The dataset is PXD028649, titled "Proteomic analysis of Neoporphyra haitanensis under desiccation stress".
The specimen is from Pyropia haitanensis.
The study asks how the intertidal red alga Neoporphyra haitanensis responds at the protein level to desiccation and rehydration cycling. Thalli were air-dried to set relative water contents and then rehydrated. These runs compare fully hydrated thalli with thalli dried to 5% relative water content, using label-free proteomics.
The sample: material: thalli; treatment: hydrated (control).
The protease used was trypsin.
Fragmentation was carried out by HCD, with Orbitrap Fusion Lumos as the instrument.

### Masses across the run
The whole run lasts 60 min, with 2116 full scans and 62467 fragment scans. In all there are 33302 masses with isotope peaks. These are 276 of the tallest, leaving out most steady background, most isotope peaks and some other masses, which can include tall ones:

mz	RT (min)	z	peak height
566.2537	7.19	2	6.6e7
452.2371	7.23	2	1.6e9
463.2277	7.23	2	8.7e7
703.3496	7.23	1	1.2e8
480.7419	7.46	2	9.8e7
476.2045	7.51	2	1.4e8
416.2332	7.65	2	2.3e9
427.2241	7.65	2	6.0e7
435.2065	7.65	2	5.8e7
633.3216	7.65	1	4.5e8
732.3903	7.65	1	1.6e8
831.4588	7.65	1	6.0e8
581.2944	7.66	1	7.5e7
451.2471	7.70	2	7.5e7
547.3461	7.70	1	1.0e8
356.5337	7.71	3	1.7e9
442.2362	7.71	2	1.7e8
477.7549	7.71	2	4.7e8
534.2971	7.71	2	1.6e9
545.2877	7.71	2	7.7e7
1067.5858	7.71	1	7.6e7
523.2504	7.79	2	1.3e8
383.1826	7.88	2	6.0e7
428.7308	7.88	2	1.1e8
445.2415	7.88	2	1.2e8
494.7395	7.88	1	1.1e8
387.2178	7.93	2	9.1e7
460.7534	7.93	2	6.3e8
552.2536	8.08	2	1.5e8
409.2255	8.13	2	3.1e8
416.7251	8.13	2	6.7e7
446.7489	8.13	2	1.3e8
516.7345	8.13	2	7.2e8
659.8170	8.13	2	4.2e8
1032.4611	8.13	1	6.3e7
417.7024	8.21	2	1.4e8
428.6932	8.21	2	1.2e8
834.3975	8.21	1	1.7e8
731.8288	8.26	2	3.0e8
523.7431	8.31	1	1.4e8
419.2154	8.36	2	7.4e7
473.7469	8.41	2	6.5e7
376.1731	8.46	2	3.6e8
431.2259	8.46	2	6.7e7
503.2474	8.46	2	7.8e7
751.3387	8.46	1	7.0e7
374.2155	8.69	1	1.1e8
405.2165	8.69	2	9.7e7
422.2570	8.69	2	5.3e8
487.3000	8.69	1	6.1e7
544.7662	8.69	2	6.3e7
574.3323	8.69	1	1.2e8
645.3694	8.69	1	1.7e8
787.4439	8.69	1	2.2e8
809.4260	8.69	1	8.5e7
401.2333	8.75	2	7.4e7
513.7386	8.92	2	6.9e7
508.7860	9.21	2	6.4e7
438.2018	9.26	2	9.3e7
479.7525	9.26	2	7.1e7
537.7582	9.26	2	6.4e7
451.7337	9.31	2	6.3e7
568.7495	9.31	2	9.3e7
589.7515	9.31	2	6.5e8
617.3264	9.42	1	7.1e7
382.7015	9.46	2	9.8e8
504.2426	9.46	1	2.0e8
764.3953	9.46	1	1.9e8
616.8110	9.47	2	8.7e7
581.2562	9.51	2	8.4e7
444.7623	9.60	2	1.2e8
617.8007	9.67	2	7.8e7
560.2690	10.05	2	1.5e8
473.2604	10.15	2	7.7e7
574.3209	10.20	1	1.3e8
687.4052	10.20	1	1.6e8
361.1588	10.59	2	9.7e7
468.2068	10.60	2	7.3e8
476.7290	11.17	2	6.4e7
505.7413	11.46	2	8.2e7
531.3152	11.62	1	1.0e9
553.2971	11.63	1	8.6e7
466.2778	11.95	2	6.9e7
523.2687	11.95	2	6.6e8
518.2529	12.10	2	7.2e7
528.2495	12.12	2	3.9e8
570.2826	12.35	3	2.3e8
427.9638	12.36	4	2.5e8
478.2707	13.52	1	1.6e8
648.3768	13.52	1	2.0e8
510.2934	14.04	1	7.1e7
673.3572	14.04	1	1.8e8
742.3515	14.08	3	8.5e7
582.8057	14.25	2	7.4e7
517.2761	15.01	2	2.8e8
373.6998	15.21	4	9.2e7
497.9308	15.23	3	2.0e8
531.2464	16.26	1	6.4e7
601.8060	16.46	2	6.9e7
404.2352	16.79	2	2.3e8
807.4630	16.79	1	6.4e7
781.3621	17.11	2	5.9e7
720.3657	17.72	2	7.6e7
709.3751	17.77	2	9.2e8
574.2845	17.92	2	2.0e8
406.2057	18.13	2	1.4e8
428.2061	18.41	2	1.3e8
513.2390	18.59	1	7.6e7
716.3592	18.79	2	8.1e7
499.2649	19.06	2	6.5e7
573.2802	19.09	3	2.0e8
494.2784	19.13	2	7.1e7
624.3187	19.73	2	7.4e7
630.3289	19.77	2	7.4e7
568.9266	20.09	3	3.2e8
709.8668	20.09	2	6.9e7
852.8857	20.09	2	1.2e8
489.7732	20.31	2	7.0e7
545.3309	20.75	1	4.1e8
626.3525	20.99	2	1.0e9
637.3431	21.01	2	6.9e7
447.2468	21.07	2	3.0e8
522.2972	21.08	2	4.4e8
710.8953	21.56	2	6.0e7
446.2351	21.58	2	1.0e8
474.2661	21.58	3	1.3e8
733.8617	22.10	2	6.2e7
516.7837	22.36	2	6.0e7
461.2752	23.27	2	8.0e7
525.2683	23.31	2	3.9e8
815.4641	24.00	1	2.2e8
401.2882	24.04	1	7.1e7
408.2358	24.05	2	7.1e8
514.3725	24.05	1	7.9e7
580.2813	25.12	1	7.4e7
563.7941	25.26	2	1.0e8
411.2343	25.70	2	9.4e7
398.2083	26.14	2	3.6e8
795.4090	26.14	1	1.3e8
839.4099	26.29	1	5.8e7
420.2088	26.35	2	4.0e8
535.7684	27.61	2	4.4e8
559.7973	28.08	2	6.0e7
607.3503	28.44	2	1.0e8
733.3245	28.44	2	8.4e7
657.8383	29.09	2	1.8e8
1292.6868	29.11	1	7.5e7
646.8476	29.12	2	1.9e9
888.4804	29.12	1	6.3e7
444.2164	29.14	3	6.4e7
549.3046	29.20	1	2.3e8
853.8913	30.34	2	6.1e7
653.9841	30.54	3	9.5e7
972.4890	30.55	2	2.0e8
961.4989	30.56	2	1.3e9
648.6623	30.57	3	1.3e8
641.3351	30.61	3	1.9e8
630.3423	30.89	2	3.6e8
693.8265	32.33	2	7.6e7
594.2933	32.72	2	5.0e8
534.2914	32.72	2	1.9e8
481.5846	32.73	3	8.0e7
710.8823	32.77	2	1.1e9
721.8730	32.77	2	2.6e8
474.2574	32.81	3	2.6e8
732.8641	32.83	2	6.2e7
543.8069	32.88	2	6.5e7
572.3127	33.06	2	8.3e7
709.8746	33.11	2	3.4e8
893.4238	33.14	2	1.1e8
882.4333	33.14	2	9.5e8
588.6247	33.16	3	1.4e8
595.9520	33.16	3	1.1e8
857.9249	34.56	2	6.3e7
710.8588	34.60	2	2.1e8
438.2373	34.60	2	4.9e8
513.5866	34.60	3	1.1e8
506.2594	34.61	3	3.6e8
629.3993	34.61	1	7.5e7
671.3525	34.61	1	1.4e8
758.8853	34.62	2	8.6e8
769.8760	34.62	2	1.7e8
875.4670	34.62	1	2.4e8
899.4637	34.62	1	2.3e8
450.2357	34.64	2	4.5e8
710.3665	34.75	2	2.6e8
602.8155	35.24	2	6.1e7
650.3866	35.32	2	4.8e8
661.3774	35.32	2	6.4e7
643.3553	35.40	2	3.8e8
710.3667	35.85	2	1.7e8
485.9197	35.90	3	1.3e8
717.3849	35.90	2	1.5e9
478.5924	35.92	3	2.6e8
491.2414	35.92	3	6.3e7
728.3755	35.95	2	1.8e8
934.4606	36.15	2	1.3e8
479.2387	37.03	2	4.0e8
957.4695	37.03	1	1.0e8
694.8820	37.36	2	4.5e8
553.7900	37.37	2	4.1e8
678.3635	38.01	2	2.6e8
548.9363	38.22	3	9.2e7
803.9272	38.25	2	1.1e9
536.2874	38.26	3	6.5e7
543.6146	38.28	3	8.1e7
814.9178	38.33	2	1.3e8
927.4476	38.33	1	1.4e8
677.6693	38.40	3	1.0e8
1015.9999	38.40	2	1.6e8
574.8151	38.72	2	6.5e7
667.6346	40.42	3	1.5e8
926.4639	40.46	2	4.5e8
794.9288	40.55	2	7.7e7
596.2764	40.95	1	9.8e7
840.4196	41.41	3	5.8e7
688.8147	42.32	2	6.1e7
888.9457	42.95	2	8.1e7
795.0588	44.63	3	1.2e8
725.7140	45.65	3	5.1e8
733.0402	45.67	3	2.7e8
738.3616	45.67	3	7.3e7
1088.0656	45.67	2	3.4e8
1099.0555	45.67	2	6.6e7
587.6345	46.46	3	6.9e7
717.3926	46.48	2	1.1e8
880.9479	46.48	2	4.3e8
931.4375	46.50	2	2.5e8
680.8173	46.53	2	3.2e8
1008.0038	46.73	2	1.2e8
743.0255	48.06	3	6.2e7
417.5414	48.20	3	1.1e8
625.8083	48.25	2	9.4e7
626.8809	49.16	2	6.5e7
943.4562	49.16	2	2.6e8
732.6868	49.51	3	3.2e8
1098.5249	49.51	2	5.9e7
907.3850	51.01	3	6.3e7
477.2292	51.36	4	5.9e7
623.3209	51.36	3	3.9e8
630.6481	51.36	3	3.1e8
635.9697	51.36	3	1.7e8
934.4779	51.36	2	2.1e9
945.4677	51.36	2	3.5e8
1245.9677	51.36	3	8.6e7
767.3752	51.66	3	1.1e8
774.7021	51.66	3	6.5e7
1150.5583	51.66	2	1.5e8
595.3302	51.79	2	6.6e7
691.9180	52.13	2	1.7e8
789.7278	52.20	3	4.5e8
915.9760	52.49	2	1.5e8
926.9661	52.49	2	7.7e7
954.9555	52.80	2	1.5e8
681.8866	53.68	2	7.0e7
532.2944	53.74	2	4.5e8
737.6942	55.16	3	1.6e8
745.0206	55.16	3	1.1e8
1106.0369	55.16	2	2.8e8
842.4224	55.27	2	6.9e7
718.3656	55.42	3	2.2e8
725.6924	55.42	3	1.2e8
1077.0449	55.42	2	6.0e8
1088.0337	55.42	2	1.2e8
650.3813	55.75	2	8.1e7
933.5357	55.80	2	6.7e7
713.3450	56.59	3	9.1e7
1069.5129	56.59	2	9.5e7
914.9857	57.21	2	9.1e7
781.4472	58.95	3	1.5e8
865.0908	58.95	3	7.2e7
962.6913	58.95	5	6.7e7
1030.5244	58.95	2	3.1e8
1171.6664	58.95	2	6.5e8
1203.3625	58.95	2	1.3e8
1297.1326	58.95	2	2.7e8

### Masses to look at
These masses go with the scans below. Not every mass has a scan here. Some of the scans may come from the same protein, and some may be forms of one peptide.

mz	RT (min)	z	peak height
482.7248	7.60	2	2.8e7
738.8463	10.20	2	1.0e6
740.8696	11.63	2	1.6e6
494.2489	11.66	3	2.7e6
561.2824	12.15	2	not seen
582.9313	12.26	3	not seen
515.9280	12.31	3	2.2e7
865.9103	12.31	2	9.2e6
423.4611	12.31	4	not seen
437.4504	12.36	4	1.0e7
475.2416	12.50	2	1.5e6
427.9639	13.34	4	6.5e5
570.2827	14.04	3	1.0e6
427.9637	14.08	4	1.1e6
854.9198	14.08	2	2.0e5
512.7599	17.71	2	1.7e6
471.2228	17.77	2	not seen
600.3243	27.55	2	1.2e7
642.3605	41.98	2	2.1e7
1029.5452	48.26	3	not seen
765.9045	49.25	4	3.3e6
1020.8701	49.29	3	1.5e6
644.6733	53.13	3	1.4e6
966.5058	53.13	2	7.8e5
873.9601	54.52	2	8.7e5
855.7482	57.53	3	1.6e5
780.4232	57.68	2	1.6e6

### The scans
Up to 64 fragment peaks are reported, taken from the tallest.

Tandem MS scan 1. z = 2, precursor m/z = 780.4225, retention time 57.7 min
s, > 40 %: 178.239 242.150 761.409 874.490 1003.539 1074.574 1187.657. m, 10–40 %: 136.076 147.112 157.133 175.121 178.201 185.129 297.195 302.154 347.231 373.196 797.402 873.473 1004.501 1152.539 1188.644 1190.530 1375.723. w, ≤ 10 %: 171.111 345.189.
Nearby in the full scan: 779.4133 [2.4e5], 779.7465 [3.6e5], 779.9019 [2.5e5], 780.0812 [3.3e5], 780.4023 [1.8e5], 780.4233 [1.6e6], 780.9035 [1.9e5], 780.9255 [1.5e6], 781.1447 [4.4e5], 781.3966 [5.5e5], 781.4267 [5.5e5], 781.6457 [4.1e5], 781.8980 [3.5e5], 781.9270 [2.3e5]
Assignment: ALGMLAELGDEISIK
Match confidence: high
Matched peaks: 147.112 is y1; 157.133 is a2; 185.129 is b2; 242.150 is b3; 302.154 is internal-LGM; 347.231 is y3; 373.196 is b4; 761.409 is y7; 874.490 is y8; 1003.539 is y9; 1074.574 is y10; 1187.657 is y11; 1375.723 is y13

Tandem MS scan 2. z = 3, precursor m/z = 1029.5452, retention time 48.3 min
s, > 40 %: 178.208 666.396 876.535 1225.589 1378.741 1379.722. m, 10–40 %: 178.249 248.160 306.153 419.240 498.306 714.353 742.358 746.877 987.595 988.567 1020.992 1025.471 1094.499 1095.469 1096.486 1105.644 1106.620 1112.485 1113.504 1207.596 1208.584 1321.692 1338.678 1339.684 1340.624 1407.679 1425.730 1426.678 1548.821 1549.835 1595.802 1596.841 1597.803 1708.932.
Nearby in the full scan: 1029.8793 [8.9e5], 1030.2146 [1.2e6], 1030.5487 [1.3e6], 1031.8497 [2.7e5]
Assignment: RPPPPPSAGGGPPRGDAAAALPTAGMAHLQ(deam)LR selected as M+1
Match confidence: very low
Alternative assignments: RPPPPPSAGGGPPRGDAAAALPTAGMAHLQLR selected as M+2 (very low); GTPDGNGGGGGGSRPTSVIGYPVAVTHKVHVR (very low)
Matched peaks (first sequence): 1321.692 is b14; 1378.741 is b15; 1379.722 is y13

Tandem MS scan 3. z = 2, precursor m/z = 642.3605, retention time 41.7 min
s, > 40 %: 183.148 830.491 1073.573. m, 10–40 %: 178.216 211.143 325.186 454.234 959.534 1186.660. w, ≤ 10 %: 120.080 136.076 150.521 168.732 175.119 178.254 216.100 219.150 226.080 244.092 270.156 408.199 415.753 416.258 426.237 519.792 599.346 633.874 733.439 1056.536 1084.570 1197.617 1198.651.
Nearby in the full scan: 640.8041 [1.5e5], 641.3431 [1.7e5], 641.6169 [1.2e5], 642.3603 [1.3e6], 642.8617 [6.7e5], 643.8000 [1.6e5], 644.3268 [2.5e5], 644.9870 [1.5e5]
Assignment: PINEPGFLLQR
Match confidence: high
Matched peaks: 120.080 is F immonium; 175.119 is y1; 183.148 is a2; 211.143 is b2; 216.100 is internal-NE-CO; 226.080 is internal-NE-H2O; 244.092 is internal-NE; 325.186 is b3; 415.753 is y7++; 416.258 is y3; 426.237 is a4; 454.234 is b4; 733.439 is y6; 830.491 is y7; 959.534 is y8; 1056.536 is y9-NH3; 1073.573 is y9; 1186.660 is y10

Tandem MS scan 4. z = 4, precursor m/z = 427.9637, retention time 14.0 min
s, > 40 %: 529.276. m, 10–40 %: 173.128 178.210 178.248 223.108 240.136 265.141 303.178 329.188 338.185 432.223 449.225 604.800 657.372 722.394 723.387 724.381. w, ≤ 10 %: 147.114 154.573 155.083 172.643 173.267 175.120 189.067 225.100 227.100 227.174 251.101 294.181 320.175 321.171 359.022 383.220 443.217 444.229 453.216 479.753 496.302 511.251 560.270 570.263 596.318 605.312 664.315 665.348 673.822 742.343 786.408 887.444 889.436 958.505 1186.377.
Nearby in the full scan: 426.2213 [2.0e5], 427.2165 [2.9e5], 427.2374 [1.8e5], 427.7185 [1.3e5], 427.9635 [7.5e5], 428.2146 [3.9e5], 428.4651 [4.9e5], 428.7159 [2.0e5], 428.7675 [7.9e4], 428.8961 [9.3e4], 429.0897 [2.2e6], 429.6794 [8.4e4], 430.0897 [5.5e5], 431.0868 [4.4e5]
Assignment: YSLHSYATEKPEGAR
Match confidence: high
Matched peaks: 175.120 is y1; 223.108 is a2; 225.100 is internal-HS; 251.101 is b2; 265.141 is y5++; 303.178 is y3; 320.175 is y9+++; 329.188 is y6++; 338.185 is internal-SLH; 432.223 is y4; 444.229 is y8++; 449.225 is y12+++; 453.216 is b8-H2O++; 479.753 is y9++; 529.276 is y5; 570.263 is b5-H2O; 604.800 is y11++; 657.372 is y6; 664.315 is y12-H2O++; 786.408 is y7; 887.444 is y8; 958.505 is y9

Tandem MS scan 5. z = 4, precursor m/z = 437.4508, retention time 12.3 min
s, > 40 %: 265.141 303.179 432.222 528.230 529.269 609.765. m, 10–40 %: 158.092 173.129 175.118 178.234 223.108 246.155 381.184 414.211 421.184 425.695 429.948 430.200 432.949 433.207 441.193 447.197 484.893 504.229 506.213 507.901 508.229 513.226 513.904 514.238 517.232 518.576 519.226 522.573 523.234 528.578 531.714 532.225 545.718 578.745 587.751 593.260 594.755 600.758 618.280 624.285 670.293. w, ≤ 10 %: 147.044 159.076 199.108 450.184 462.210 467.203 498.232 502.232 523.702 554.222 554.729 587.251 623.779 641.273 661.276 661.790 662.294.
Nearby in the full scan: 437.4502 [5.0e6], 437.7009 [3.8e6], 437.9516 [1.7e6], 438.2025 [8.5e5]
Against scan 4, the neutral mass is about 37.95 Da heavier. Shared peaks include scan 4's y1, y3, y4, y5 and y5++. Shifted by that mass, divided by the ion's charge: that scan's y11++ to 623.779.
Assignment: YSLHSYATEKPEGAR plus a calcium ion in place of two protons (+37.947 Da), site not determined
Match confidence: fairly high
Matched peaks: 158.092 is y1-NH3; 175.118 is y1; 223.108 is a2; 246.155 is y2; 265.141 is y5++; 303.179 is y3; 414.211 is y4-H2O; 432.222 is y4; 432.949 is p-H2O++++; 462.210 is b8++; 528.578 is y14+++; 529.269 is y5; 545.718 is b9++; 600.758 is b10-H2O++; 609.765 is b10++; 623.779 is y11++

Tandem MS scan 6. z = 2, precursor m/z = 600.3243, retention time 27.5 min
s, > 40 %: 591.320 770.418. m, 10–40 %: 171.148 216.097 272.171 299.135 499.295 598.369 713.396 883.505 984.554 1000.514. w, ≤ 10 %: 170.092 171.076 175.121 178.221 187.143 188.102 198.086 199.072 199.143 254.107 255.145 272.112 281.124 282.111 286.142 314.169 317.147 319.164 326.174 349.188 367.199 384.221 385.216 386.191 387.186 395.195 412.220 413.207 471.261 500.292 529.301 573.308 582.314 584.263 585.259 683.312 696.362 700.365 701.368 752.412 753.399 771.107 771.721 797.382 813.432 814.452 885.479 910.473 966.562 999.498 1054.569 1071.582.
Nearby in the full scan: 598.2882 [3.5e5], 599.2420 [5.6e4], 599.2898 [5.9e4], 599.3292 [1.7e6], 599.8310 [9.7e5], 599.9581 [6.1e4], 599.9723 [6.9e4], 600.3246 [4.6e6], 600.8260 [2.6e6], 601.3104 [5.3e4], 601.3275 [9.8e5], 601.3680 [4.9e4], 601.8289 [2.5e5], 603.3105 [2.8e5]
Assignment: QSTIGDVNIPR
Match confidence: high
Matched peaks: 175.121 is y1; 188.102 is a2; 198.086 is b2-H2O; 199.072 is b2-NH3; 216.097 is b2; 255.145 is y2-NH3; 272.171 is y2; 286.142 is internal-IGD; 299.135 is b3-H2O; 317.147 is b3; 387.186 is internal-TIGD; 412.220 is b4-H2O; 413.207 is b4-NH3; 499.295 is y4; 584.263 is b6-H2O; 585.259 is b6-NH3; 591.320 is p-H2O++; 598.369 is y5; 696.362 is y6-NH3; 713.396 is y6; 752.412 is y7-H2O; 753.399 is y7-NH3; 770.418 is y7; 797.382 is b8-H2O; 883.505 is y8; 910.473 is b9-H2O; 984.554 is y9; 1054.569 is y10-NH3; 1071.582 is y10

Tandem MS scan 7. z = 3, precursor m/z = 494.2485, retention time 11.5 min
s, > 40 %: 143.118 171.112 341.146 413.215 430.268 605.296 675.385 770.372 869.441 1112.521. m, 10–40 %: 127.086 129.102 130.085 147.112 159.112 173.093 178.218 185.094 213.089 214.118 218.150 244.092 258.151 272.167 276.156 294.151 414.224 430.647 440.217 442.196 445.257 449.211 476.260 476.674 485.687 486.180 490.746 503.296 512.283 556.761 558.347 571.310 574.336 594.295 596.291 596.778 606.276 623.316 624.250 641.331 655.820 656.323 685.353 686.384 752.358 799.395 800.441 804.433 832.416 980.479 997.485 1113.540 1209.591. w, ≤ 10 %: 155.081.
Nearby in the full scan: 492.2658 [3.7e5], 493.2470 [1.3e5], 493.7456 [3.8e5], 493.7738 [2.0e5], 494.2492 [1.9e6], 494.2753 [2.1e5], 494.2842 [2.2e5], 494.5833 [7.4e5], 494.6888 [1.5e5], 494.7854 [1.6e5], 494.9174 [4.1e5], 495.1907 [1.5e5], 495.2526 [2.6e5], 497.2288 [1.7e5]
Assignment: VATPDQVEEVHEK
Match confidence: high
Matched peaks: 129.102 is y1-H2O; 130.085 is y1-NH3; 143.118 is a2; 147.112 is y1; 155.081 is internal-AT-H2O; 171.112 is b2; 173.093 is internal-AT; 185.094 is internal-PD-CO; 213.089 is internal-PD; 244.092 is internal-DQ; 276.156 is y2; 341.146 is internal-PDQ; 413.215 is y3; 440.217 is internal-PDQV; 442.196 is internal-TPDQ; 490.746 is y8-NH3++; 512.283 is y4; 556.761 is y9++; 594.295 is b6-H2O; 596.291 is y10-H2O++; 596.778 is y10-NH3++; 605.296 is y10++; 623.316 is y5-H2O; 641.331 is y5; 655.820 is y11++; 752.358 is y6-H2O; 770.372 is y6; 869.441 is y7; 980.479 is y8-NH3; 997.485 is y8; 1112.521 is y9; 1209.591 is y10

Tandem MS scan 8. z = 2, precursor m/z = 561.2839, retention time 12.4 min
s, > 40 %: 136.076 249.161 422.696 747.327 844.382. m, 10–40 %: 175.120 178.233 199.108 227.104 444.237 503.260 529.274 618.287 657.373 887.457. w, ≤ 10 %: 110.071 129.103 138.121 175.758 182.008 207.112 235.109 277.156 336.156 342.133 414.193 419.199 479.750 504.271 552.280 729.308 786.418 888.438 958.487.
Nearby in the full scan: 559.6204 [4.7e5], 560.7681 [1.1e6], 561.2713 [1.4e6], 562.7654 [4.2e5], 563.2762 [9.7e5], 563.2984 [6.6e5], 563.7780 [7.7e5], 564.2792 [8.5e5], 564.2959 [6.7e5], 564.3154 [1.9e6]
Against scan 4, this peptide measures about 587.27 Da lighter. The peaks in common include scan 4's y1, y5, y6, y7, y8, y8++, y9 and y9++.
Assignment: YATEKPEGAR
Match confidence: high
Matched peaks: 136.076 is Y immonium; 175.120 is y1; 207.112 is a2; 235.109 is b2; 336.156 is b3; 444.237 is y8++; 479.750 is y9++; 529.274 is y5; 552.280 is p-H2O++; 657.373 is y6; 786.418 is y7; 887.457 is y8; 958.487 is y9

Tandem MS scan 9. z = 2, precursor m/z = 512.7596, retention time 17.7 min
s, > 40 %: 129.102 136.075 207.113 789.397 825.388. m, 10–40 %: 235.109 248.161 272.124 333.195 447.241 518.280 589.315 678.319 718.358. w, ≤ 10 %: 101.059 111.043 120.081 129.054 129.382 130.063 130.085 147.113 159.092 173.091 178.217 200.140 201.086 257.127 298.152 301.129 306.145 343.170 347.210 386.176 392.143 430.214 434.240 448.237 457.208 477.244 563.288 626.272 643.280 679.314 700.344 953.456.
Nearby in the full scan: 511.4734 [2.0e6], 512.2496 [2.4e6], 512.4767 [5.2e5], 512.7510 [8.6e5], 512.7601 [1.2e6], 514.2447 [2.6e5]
Assignment: AKFDEWTK
Match confidence: high
Matched peaks: 120.081 is F immonium; 129.102 is y1-H2O; 130.085 is y1-NH3; 147.113 is y1; 159.092 is W immonium; 200.140 is b2; 248.161 is y2; 347.210 is b3; 434.240 is y3; 477.244 is y7++; 563.288 is y4; 678.319 is y5; 825.388 is y6; 953.456 is y7

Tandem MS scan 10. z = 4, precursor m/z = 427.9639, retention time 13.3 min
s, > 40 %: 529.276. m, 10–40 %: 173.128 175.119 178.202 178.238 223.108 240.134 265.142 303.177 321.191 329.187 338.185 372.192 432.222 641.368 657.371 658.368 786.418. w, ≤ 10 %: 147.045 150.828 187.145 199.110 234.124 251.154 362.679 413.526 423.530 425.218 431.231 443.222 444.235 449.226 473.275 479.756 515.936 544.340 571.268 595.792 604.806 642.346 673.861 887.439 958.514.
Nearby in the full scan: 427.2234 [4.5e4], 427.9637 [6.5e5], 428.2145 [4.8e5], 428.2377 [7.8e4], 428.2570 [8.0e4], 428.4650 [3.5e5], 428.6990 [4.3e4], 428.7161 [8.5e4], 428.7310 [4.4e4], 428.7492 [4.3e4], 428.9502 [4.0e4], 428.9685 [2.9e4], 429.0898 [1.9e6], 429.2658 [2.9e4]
The same precursor as scan 4. Shared peaks include scan 4's y6, y6++, y7, y8++, y9, y9++, y11++ and y12+++.
Assignment: YSLHSYATEKPEGAR
Match confidence: high
Matched peaks: 175.119 is y1; 223.108 is a2; 251.154 is internal-LH; 265.142 is y5++; 303.177 is y3; 329.187 is y6++; 338.185 is internal-SLH; 425.218 is internal-SLHS; 432.222 is y4; 444.235 is y8++; 449.226 is y12+++; 479.756 is y9++; 515.936 is y14+++; 529.276 is y5; 595.792 is y11-H2O++; 604.806 is y11++; 657.371 is y6; 786.418 is y7; 958.514 is y9

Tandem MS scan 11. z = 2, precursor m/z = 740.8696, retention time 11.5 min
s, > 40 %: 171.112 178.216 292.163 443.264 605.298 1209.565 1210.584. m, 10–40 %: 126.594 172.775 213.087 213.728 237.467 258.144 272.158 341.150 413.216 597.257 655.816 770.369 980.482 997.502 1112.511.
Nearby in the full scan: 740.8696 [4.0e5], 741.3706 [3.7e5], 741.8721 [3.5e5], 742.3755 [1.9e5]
Same neutral mass as scan 7, in a different charge state and at about the same time. Recurring here: that scan's b2, y3, y6, y8, y9, y10, y10++ and y11++.
Assignment: VATPDQVEEVHEK
Match confidence: high
Matched peaks: 171.112 is b2; 213.087 is internal-PD; 258.144 is y2-H2O; 272.158 is b3; 413.216 is y3; 605.298 is y10++; 655.816 is y11++; 770.369 is y6; 980.482 is y8-NH3; 997.502 is y8; 1112.511 is y9; 1209.565 is y10

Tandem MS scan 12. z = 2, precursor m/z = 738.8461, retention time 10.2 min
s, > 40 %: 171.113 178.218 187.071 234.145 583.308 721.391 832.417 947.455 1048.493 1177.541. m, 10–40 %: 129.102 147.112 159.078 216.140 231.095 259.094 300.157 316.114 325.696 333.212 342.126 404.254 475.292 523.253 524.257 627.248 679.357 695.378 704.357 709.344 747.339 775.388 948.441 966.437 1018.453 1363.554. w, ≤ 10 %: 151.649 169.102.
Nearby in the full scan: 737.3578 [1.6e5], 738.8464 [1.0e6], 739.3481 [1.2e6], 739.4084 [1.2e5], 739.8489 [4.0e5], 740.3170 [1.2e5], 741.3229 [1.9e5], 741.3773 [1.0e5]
Assignment: LGEETDGANDAAVSK
Match confidence: high
Matched peaks: 129.102 is y1-H2O; 147.112 is y1; 159.078 is internal-GE-CO; 171.113 is b2; 187.071 is internal-GE; 234.145 is y2; 259.094 is internal-EE; 300.157 is b3; 316.114 is internal-GEE; 333.212 is y3; 404.254 is y4; 475.292 is y5; 704.357 is y7; 775.388 is y8; 832.417 is y9; 947.455 is y10; 1048.493 is y11; 1177.541 is y12

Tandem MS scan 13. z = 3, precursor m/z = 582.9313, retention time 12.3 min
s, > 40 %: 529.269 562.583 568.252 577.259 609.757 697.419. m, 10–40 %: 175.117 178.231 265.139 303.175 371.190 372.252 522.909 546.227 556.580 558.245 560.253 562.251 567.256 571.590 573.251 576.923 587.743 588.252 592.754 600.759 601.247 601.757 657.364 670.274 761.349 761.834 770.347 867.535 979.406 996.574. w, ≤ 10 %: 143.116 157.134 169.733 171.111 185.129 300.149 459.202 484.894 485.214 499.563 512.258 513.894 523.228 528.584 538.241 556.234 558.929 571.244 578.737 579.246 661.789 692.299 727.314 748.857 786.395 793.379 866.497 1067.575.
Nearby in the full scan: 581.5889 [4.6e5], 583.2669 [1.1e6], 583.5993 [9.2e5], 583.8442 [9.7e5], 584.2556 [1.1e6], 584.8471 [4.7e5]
Assignment: YSLHSYATEKPEGAR and a calcium ion in place of two protons (+37.947 Da), position not fixed by the fragments
Match confidence: low
Matched peaks: 175.117 is y1; 265.139 is y5++; 303.175 is y3; 499.563 is y13+++; 529.269 is y5; 571.244 is y10-H2O++; 576.923 is p-H2O+++; 577.259 is p-NH3+++; 600.759 is b10-H2O++; 601.247 is b10-NH3++; 609.757 is b10++; 657.364 is y6; 692.299 is y12++; 979.406 is y9-NH3

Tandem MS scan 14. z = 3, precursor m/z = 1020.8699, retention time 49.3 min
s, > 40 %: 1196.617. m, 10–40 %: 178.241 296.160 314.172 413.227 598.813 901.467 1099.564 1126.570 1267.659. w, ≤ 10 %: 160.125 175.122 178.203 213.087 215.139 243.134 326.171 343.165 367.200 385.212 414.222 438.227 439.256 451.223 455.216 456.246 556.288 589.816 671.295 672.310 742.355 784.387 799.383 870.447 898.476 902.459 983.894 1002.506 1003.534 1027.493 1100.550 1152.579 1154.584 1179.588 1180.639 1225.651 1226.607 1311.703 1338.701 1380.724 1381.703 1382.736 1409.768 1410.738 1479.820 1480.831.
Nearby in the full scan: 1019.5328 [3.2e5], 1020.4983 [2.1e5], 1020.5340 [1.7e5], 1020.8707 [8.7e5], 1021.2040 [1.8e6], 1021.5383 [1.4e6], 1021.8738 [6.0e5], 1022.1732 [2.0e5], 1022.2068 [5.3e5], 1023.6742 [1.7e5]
Assignment: ELAAAPDLETDKVEVVLAPPTPYLDHTR
Match confidence: fairly high
Matched peaks: 175.122 is y1; 213.087 is internal-PD; 215.139 is a2; 243.134 is b2; 296.160 is b3-H2O; 314.172 is b3; 326.171 is internal-PDL; 367.200 is b4-H2O; 385.212 is b4; 413.227 is y3; 438.227 is b5-H2O; 451.223 is y7++; 455.216 is internal-PDLE; 456.246 is b5; 589.816 is y10-H2O++; 598.813 is y10++; 671.295 is internal-PDLETD; 901.467 is y7; 1002.506 is y8; 1099.564 is y9; 1179.588 is y10-NH3; 1196.617 is y10; 1267.659 is y11; 1338.701 is y24++; 1380.724 is y12; 1409.768 is y26++; 1479.820 is y13; 1480.831 is y13 isotope

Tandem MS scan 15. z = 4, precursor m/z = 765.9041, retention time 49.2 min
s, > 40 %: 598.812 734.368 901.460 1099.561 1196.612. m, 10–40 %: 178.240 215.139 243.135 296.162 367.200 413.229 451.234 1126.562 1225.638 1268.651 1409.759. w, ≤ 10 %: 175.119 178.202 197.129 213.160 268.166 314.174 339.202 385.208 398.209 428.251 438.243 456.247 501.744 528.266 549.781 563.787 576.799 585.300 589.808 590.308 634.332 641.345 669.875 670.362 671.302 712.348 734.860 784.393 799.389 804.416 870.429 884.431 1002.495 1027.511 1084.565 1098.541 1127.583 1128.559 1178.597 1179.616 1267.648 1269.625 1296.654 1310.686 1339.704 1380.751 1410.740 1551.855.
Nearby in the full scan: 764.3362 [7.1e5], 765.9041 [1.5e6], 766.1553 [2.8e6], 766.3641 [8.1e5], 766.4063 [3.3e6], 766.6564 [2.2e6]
The same neutral mass as scan 14, at another charge and at about the same time. Shared peaks include scan 14's y7++, y8, y9, y10, y10++, y11, y12 and y26++.
Assignment: ELAAAPDLETDKVEVVLAPPTPYLDHTR
Match confidence: fairly high
Matched peaks: 175.119 is y1; 213.160 is internal-VL; 215.139 is a2; 243.135 is b2; 296.162 is b3-H2O; 314.174 is b3; 367.200 is b4-H2O; 385.208 is b4; 413.229 is y3; 428.251 is a5; 438.243 is b5-H2O; 451.234 is y7++; 456.247 is b5; 528.266 is y4; 589.808 is y10-H2O++; 590.308 is y10-NH3++; 598.812 is y10++; 634.332 is y11++; 641.345 is y5; 804.416 is y6; 884.431 is y7-NH3; 901.460 is y7; 1002.495 is y8; 1099.561 is y9; 1178.597 is y10-H2O; 1196.612 is y10; 1267.648 is y11; 1268.651 is y11 isotope; 1380.751 is y12; 1409.759 is y26++

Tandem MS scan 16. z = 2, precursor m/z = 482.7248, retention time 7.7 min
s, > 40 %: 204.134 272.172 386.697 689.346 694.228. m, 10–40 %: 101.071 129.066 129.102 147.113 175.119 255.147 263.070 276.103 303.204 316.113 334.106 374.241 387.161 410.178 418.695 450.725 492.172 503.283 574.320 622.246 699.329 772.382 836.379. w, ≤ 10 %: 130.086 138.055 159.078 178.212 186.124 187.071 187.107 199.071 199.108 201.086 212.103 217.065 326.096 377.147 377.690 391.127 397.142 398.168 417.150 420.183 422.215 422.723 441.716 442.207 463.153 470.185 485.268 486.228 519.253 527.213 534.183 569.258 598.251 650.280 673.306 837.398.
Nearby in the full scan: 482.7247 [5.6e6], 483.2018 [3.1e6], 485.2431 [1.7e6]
Assignment: GAM(ox)DAEAVGK
Match confidence: high
Matched peaks: 101.071 is a2; 129.066 is b2; 129.102 is y1-H2O; 130.086 is y1-NH3; 147.113 is y1; 186.124 is y2-H2O; 187.107 is y2-NH3; 204.134 is y2; 212.103 is b3-CH4SO; 276.103 is b3; 303.204 is y3; 316.113 is internal-DAE; 334.106 is internal-AM(ox)D; 374.241 is y4; 386.697 is y8-CH4SO++; 391.127 is b4; 398.168 is b5-CH4SO; 410.178 is y8-NH3++; 418.695 is y8++; 450.725 is p-CH4SO++; 463.153 is internal-M(ox)DAE; 485.268 is y5-H2O; 503.283 is y5; 527.213 is b6-CH4SO; 574.320 is y6; 598.251 is b7-CH4SO; 689.346 is y7; 772.382 is y8-CH4SO; 836.379 is y8

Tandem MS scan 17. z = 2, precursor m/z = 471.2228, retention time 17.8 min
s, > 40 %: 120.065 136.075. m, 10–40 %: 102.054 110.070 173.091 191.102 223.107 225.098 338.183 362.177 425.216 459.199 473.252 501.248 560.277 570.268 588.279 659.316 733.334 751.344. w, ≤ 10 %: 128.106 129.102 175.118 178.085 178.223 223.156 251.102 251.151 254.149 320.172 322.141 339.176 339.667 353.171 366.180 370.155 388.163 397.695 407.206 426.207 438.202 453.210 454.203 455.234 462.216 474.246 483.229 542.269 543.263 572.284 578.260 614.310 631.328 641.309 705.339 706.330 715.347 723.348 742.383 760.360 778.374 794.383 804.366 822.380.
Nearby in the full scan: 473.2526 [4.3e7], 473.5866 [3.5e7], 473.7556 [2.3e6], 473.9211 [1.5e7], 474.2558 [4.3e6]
Assignment: YSLHSYAT
Match confidence: high
Matched peaks: 102.054 is y1-H2O; 110.070 is H immonium; 120.065 is y1; 136.075 is Y immonium; 173.091 is y2-H2O; 191.102 is y2; 223.107 is a2; 223.156 is internal-LH-CO; 225.098 is internal-HS; 251.102 is b2; 251.151 is internal-LH; 320.172 is internal-SLH-H2O; 322.141 is internal-SYA; 338.183 is internal-SLH; 388.163 is internal-HSY; 425.216 is internal-SLHS; 459.199 is internal-HSYA; 462.216 is p-H2O++; 473.252 is a4; 483.229 is b4-H2O; 501.248 is b4; 570.268 is b5-H2O; 578.260 is y5; 588.279 is b5; 723.348 is a6; 733.334 is b6-H2O; 751.344 is b6; 760.360 is y7-H2O; 778.374 is y7; 794.383 is a7; 804.366 is b7-H2O; 822.380 is b7

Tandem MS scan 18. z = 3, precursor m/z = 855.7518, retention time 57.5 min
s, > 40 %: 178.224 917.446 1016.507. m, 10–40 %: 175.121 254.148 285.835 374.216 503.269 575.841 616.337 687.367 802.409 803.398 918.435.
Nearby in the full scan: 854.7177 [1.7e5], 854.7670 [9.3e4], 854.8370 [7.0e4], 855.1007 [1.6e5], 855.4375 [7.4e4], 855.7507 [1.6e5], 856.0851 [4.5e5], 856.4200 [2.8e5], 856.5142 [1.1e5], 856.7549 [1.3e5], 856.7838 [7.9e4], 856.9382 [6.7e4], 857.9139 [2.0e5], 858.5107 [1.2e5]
Assignment: GLVVSAEETAFDESIVDDALEQAR selected as M+1
Match confidence: fairly high
Matched peaks: 175.121 is y1; 374.216 is y3; 616.337 is y5; 687.367 is y6; 802.409 is y7; 917.446 is y8; 1016.507 is y9

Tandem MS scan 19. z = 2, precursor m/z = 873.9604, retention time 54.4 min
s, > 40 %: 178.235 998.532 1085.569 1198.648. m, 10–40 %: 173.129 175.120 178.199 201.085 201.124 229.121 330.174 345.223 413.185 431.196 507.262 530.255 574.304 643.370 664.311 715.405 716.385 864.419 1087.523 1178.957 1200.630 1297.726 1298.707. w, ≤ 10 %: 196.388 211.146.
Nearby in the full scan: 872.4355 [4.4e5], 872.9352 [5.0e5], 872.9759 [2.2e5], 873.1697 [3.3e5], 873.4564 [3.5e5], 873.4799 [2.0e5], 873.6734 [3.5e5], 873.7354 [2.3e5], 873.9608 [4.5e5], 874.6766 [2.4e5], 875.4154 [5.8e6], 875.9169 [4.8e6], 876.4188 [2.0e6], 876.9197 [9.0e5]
Assignment: EAFTVLSPADAVAEIGR selected as M+1
Match confidence: high
Matched peaks: 173.129 is internal-TV-CO; 175.120 is y1; 201.085 is b2; 201.124 is internal-TV; 345.223 is y3; 431.196 is b4-H2O; 530.255 is b5-H2O; 715.405 is y7; 998.532 is y10; 1085.569 is y11; 1198.648 is y12; 1297.726 is y13

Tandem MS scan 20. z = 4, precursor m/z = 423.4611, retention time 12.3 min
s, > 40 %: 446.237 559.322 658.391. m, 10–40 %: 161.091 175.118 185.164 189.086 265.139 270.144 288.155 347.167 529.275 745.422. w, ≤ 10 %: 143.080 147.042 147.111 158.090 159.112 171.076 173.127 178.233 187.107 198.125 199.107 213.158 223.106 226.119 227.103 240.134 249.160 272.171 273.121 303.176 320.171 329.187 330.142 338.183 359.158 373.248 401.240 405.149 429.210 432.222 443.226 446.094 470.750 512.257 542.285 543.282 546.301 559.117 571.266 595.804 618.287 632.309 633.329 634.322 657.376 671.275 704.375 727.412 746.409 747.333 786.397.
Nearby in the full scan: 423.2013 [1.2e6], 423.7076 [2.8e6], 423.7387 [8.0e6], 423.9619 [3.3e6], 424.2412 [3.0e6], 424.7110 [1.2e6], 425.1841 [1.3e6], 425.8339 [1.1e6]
Against scan 4, this peptide measures about 18.01 Da lighter. The peaks in common include that scan's y1, y3, y4, y5, y5++, y6, y6++ and y7. Moved by the same mass, divided by the ion's charge: scan 4's y9++ to 470.750, y11++ to 595.804, y12+++ to 443.226.
Assignment: YSLHSYAT(-h2o)EKPEGAR
Match confidence: medium
Alternative assignments: YSLHSYATE(-h2o)KPEGAR (very low); YSLHS(-h2o)YATEKPEGAR (very low)
The peaks do not settle the modification site.
Matched peaks (first sequence): 158.090 is y1-NH3; 175.118 is y1; 223.106 is a2; 265.139 is y5++; 303.176 is y3; 329.187 is y6++; 432.222 is y4; 443.226 is y12+++; 470.750 is y9++; 529.275 is y5; 543.282 is y10-H2O++; 595.804 is y11++; 657.376 is y6; 786.397 is y7

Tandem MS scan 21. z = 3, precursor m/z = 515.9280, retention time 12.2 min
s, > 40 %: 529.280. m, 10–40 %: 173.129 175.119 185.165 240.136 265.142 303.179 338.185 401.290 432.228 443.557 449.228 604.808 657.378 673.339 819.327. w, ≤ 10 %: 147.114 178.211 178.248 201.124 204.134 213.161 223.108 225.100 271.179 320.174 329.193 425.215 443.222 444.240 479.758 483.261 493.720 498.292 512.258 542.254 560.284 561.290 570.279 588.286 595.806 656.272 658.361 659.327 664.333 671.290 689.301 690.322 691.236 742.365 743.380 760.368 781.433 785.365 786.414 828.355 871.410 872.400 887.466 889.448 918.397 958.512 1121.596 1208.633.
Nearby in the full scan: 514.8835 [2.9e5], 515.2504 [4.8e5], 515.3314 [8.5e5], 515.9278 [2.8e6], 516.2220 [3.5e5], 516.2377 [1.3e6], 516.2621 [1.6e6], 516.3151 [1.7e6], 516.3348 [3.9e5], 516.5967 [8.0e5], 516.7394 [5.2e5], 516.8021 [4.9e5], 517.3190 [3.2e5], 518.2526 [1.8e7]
Against scan 4, this peptide measures about 163.06 Da lighter. Recurring here: scan 4's y6, y6++, y7, y8++, y9, y9++, y11++ and y12+++.
Assignment: SLHSYATEKPEGAR
Match confidence: high
Matched peaks: 173.129 is a2; 175.119 is y1; 201.124 is b2; 225.100 is internal-HS; 265.142 is y5++; 303.179 is y3; 320.174 is b3-H2O; 329.193 is y6++; 338.185 is b3; 425.215 is b4; 432.228 is y4; 444.240 is y8++; 449.228 is y12+++; 479.758 is y9++; 512.258 is y5-NH3; 529.280 is y5; 561.290 is y10++; 570.279 is b5-H2O; 588.286 is b5; 595.806 is y11-H2O++; 604.808 is y11++; 657.378 is y6; 659.327 is b6; 664.333 is y12-H2O++; 673.339 is y12++; 742.365 is b7-H2O; 760.368 is b7; 786.414 is y7; 871.410 is b8-H2O; 887.466 is y8; 958.512 is y9; 1121.596 is y10

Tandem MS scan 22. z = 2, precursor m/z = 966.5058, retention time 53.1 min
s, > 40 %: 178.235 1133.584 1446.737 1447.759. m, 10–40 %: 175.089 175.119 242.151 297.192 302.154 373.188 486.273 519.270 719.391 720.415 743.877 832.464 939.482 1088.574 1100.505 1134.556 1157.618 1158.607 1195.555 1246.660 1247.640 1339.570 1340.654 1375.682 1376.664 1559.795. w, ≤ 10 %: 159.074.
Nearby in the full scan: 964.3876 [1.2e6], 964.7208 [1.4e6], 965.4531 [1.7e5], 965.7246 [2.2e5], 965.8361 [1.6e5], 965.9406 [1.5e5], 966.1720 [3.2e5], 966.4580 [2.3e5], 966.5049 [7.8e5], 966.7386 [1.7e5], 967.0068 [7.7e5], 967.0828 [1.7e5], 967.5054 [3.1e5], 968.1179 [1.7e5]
Relative to scan 1, the neutral mass is about 372.17 Da heavier. Shared peaks include scan 1's b3 and b4. Shifted by that mass: that scan's y1 to 519.270 (y4 here), y3 to 719.391 (y6 here), y7 to 1133.584 (y10 here), y8 to 1246.660 (y11 here), y9 to 1375.682 (y12 here).
Assignment: ALGMLAELGDEISIKEDK
Match confidence: high
Matched peaks: 242.151 is b3; 302.154 is internal-LGM; 373.188 is b4; 486.273 is b5; 519.270 is y4; 719.391 is y6; 832.464 is y7; 1133.584 is y10; 1246.660 is y11; 1375.682 is y12; 1446.737 is y13; 1559.795 is y14

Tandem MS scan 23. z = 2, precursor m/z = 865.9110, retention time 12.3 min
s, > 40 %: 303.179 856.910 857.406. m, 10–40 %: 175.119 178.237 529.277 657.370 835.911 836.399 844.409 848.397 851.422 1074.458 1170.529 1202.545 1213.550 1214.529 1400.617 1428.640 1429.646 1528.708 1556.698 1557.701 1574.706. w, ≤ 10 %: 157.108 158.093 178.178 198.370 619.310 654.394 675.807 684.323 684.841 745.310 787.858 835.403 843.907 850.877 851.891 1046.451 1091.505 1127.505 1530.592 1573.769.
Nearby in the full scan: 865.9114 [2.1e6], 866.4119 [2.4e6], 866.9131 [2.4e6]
Assignment: YSLHSYATEKPEGAR + a sodium ion in place of a proton (+21.982 Da) (site open)
Match confidence: low
Matched peaks: 157.108 is y1-H2O; 158.093 is y1-NH3; 175.119 is y1; 303.179 is y3; 529.277 is y5; 657.370 is y6; 675.807 is y12-NH3++; 684.323 is y12++; 856.910 is p-H2O++; 857.406 is p-NH3++; 1074.458 is b9; 1202.545 is b10; 1213.550 is y11-NH3; 1428.640 is b12; 1429.646 is b12 isotope; 1528.708 is a14; 1556.698 is b14; 1557.701 is b14 isotope

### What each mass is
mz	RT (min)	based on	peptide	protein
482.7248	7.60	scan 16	GAM(ox)DAEAVGK	Uncharacterized protein (A0ACC3C6T6)
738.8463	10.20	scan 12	LGEETDGANDAAVSK	Uncharacterized protein (A0ACC3C867)
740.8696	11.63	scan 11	VATPDQVEEVHEK	Triosephosphate isomerase (K7WKJ3)
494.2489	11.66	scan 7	VATPDQVEEVHEK	Triosephosphate isomerase (K7WKJ3)
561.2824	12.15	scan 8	YATEKPEGAR	rbcS
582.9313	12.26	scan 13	YSLHSYATEKPEGAR plus a calcium ion in place of two protons (+37.947 Da), site not determined (only a guess)	rbcS, if the peptide is right
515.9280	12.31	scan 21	SLHSYATEKPEGAR	rbcS
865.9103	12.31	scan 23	YSLHSYATEKPEGAR, carrying a sodium ion in place of a proton (+21.982 Da) at an undetermined site (only a guess)	rbcS, if the peptide is right
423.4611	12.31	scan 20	YSLHSYAT(-h2o)EKPEGAR (site uncertain)	rbcS
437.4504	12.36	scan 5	YSLHSYATEKPEGAR and a calcium ion in place of two protons (+37.947 Da), position not fixed by the fragments	rbcS
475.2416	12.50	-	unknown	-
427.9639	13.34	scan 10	YSLHSYATEKPEGAR	rbcS
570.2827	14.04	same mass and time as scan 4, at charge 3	YSLHSYATEKPEGAR	rbcS
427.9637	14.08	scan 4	YSLHSYATEKPEGAR	rbcS
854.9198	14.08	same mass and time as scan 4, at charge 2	YSLHSYATEKPEGAR	rbcS
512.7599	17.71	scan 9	AKFDEWTK	Uncharacterized protein (A0ACC3BQN2)
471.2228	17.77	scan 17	YSLHSYAT	rbcS
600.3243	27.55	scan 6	QSTIGDVNIPR	Uncharacterized protein (A0ACC3BQN2)
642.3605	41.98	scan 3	PINEPGFLLQR	rbcS
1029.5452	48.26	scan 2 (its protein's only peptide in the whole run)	RPPPPPSAGGGPPRGDAAAALPTAGMAHLQ(deam)LR selected as M+1 (only a guess)	Uncharacterized protein (A0ACC3BRX4), if the peptide is right (rests on one peptide)
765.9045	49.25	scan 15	ELAAAPDLETDKVEVVLAPPTPYLDHTR	Triosephosphate isomerase (K7WKJ3)
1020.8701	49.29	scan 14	ELAAAPDLETDKVEVVLAPPTPYLDHTR	Triosephosphate isomerase (K7WKJ3)
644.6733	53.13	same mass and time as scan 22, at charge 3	ALGMLAELGDEISIKEDK	Uncharacterized protein (A0ACC3CBZ5)
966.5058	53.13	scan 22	ALGMLAELGDEISIKEDK	Uncharacterized protein (A0ACC3CBZ5)
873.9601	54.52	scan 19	EAFTVLSPADAVAEIGR selected as M+1	Uncharacterized protein (A0ACC3C867)
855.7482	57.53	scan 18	GLVVSAEETAFDESIVDDALEQAR selected as M+1	Uncharacterized protein (A0ACC3C867)
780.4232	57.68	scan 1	ALGMLAELGDEISIK	Uncharacterized protein (A0ACC3CBZ5)

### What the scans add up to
- Scans 1 and 22: 2 peptides of Uncharacterized protein (I4F81_009977, A0ACC3CBZ5, Pyropia yezoensis). These scans cover residues 120-137 of its 137 residues.
- Scans 3, 4, 5, 8, 10, 17, 20 and 21: 5 peptides of Ribulose bisphosphate carboxylase small subunit (rbcS, Q760R4, Pyropia haitanensis). These scans cover residues 103-113 and 123-137 of its 138 residues. Scans 13 and 23 may belong here too.
- Scans 6 and 9: 2 peptides of Uncharacterized protein (I4F81_002756, A0ACC3BQN2, Pyropia yezoensis). These scans cover residues 84-94 and 105-112 of its 141 residues.
- Scans 7, 11, 14 and 15: 2 peptides of Triosephosphate isomerase (K7WKJ3, Pyropia haitanensis). These scans cover residues 73-100 and 227-239 of its 307 residues.
- Scans 12, 18 and 19: 3 peptides of Uncharacterized protein (I4F81_008844, A0ACC3C867, Pyropia yezoensis). These scans cover residues 189-212, 215-231 and 349-363 of its 532 residues.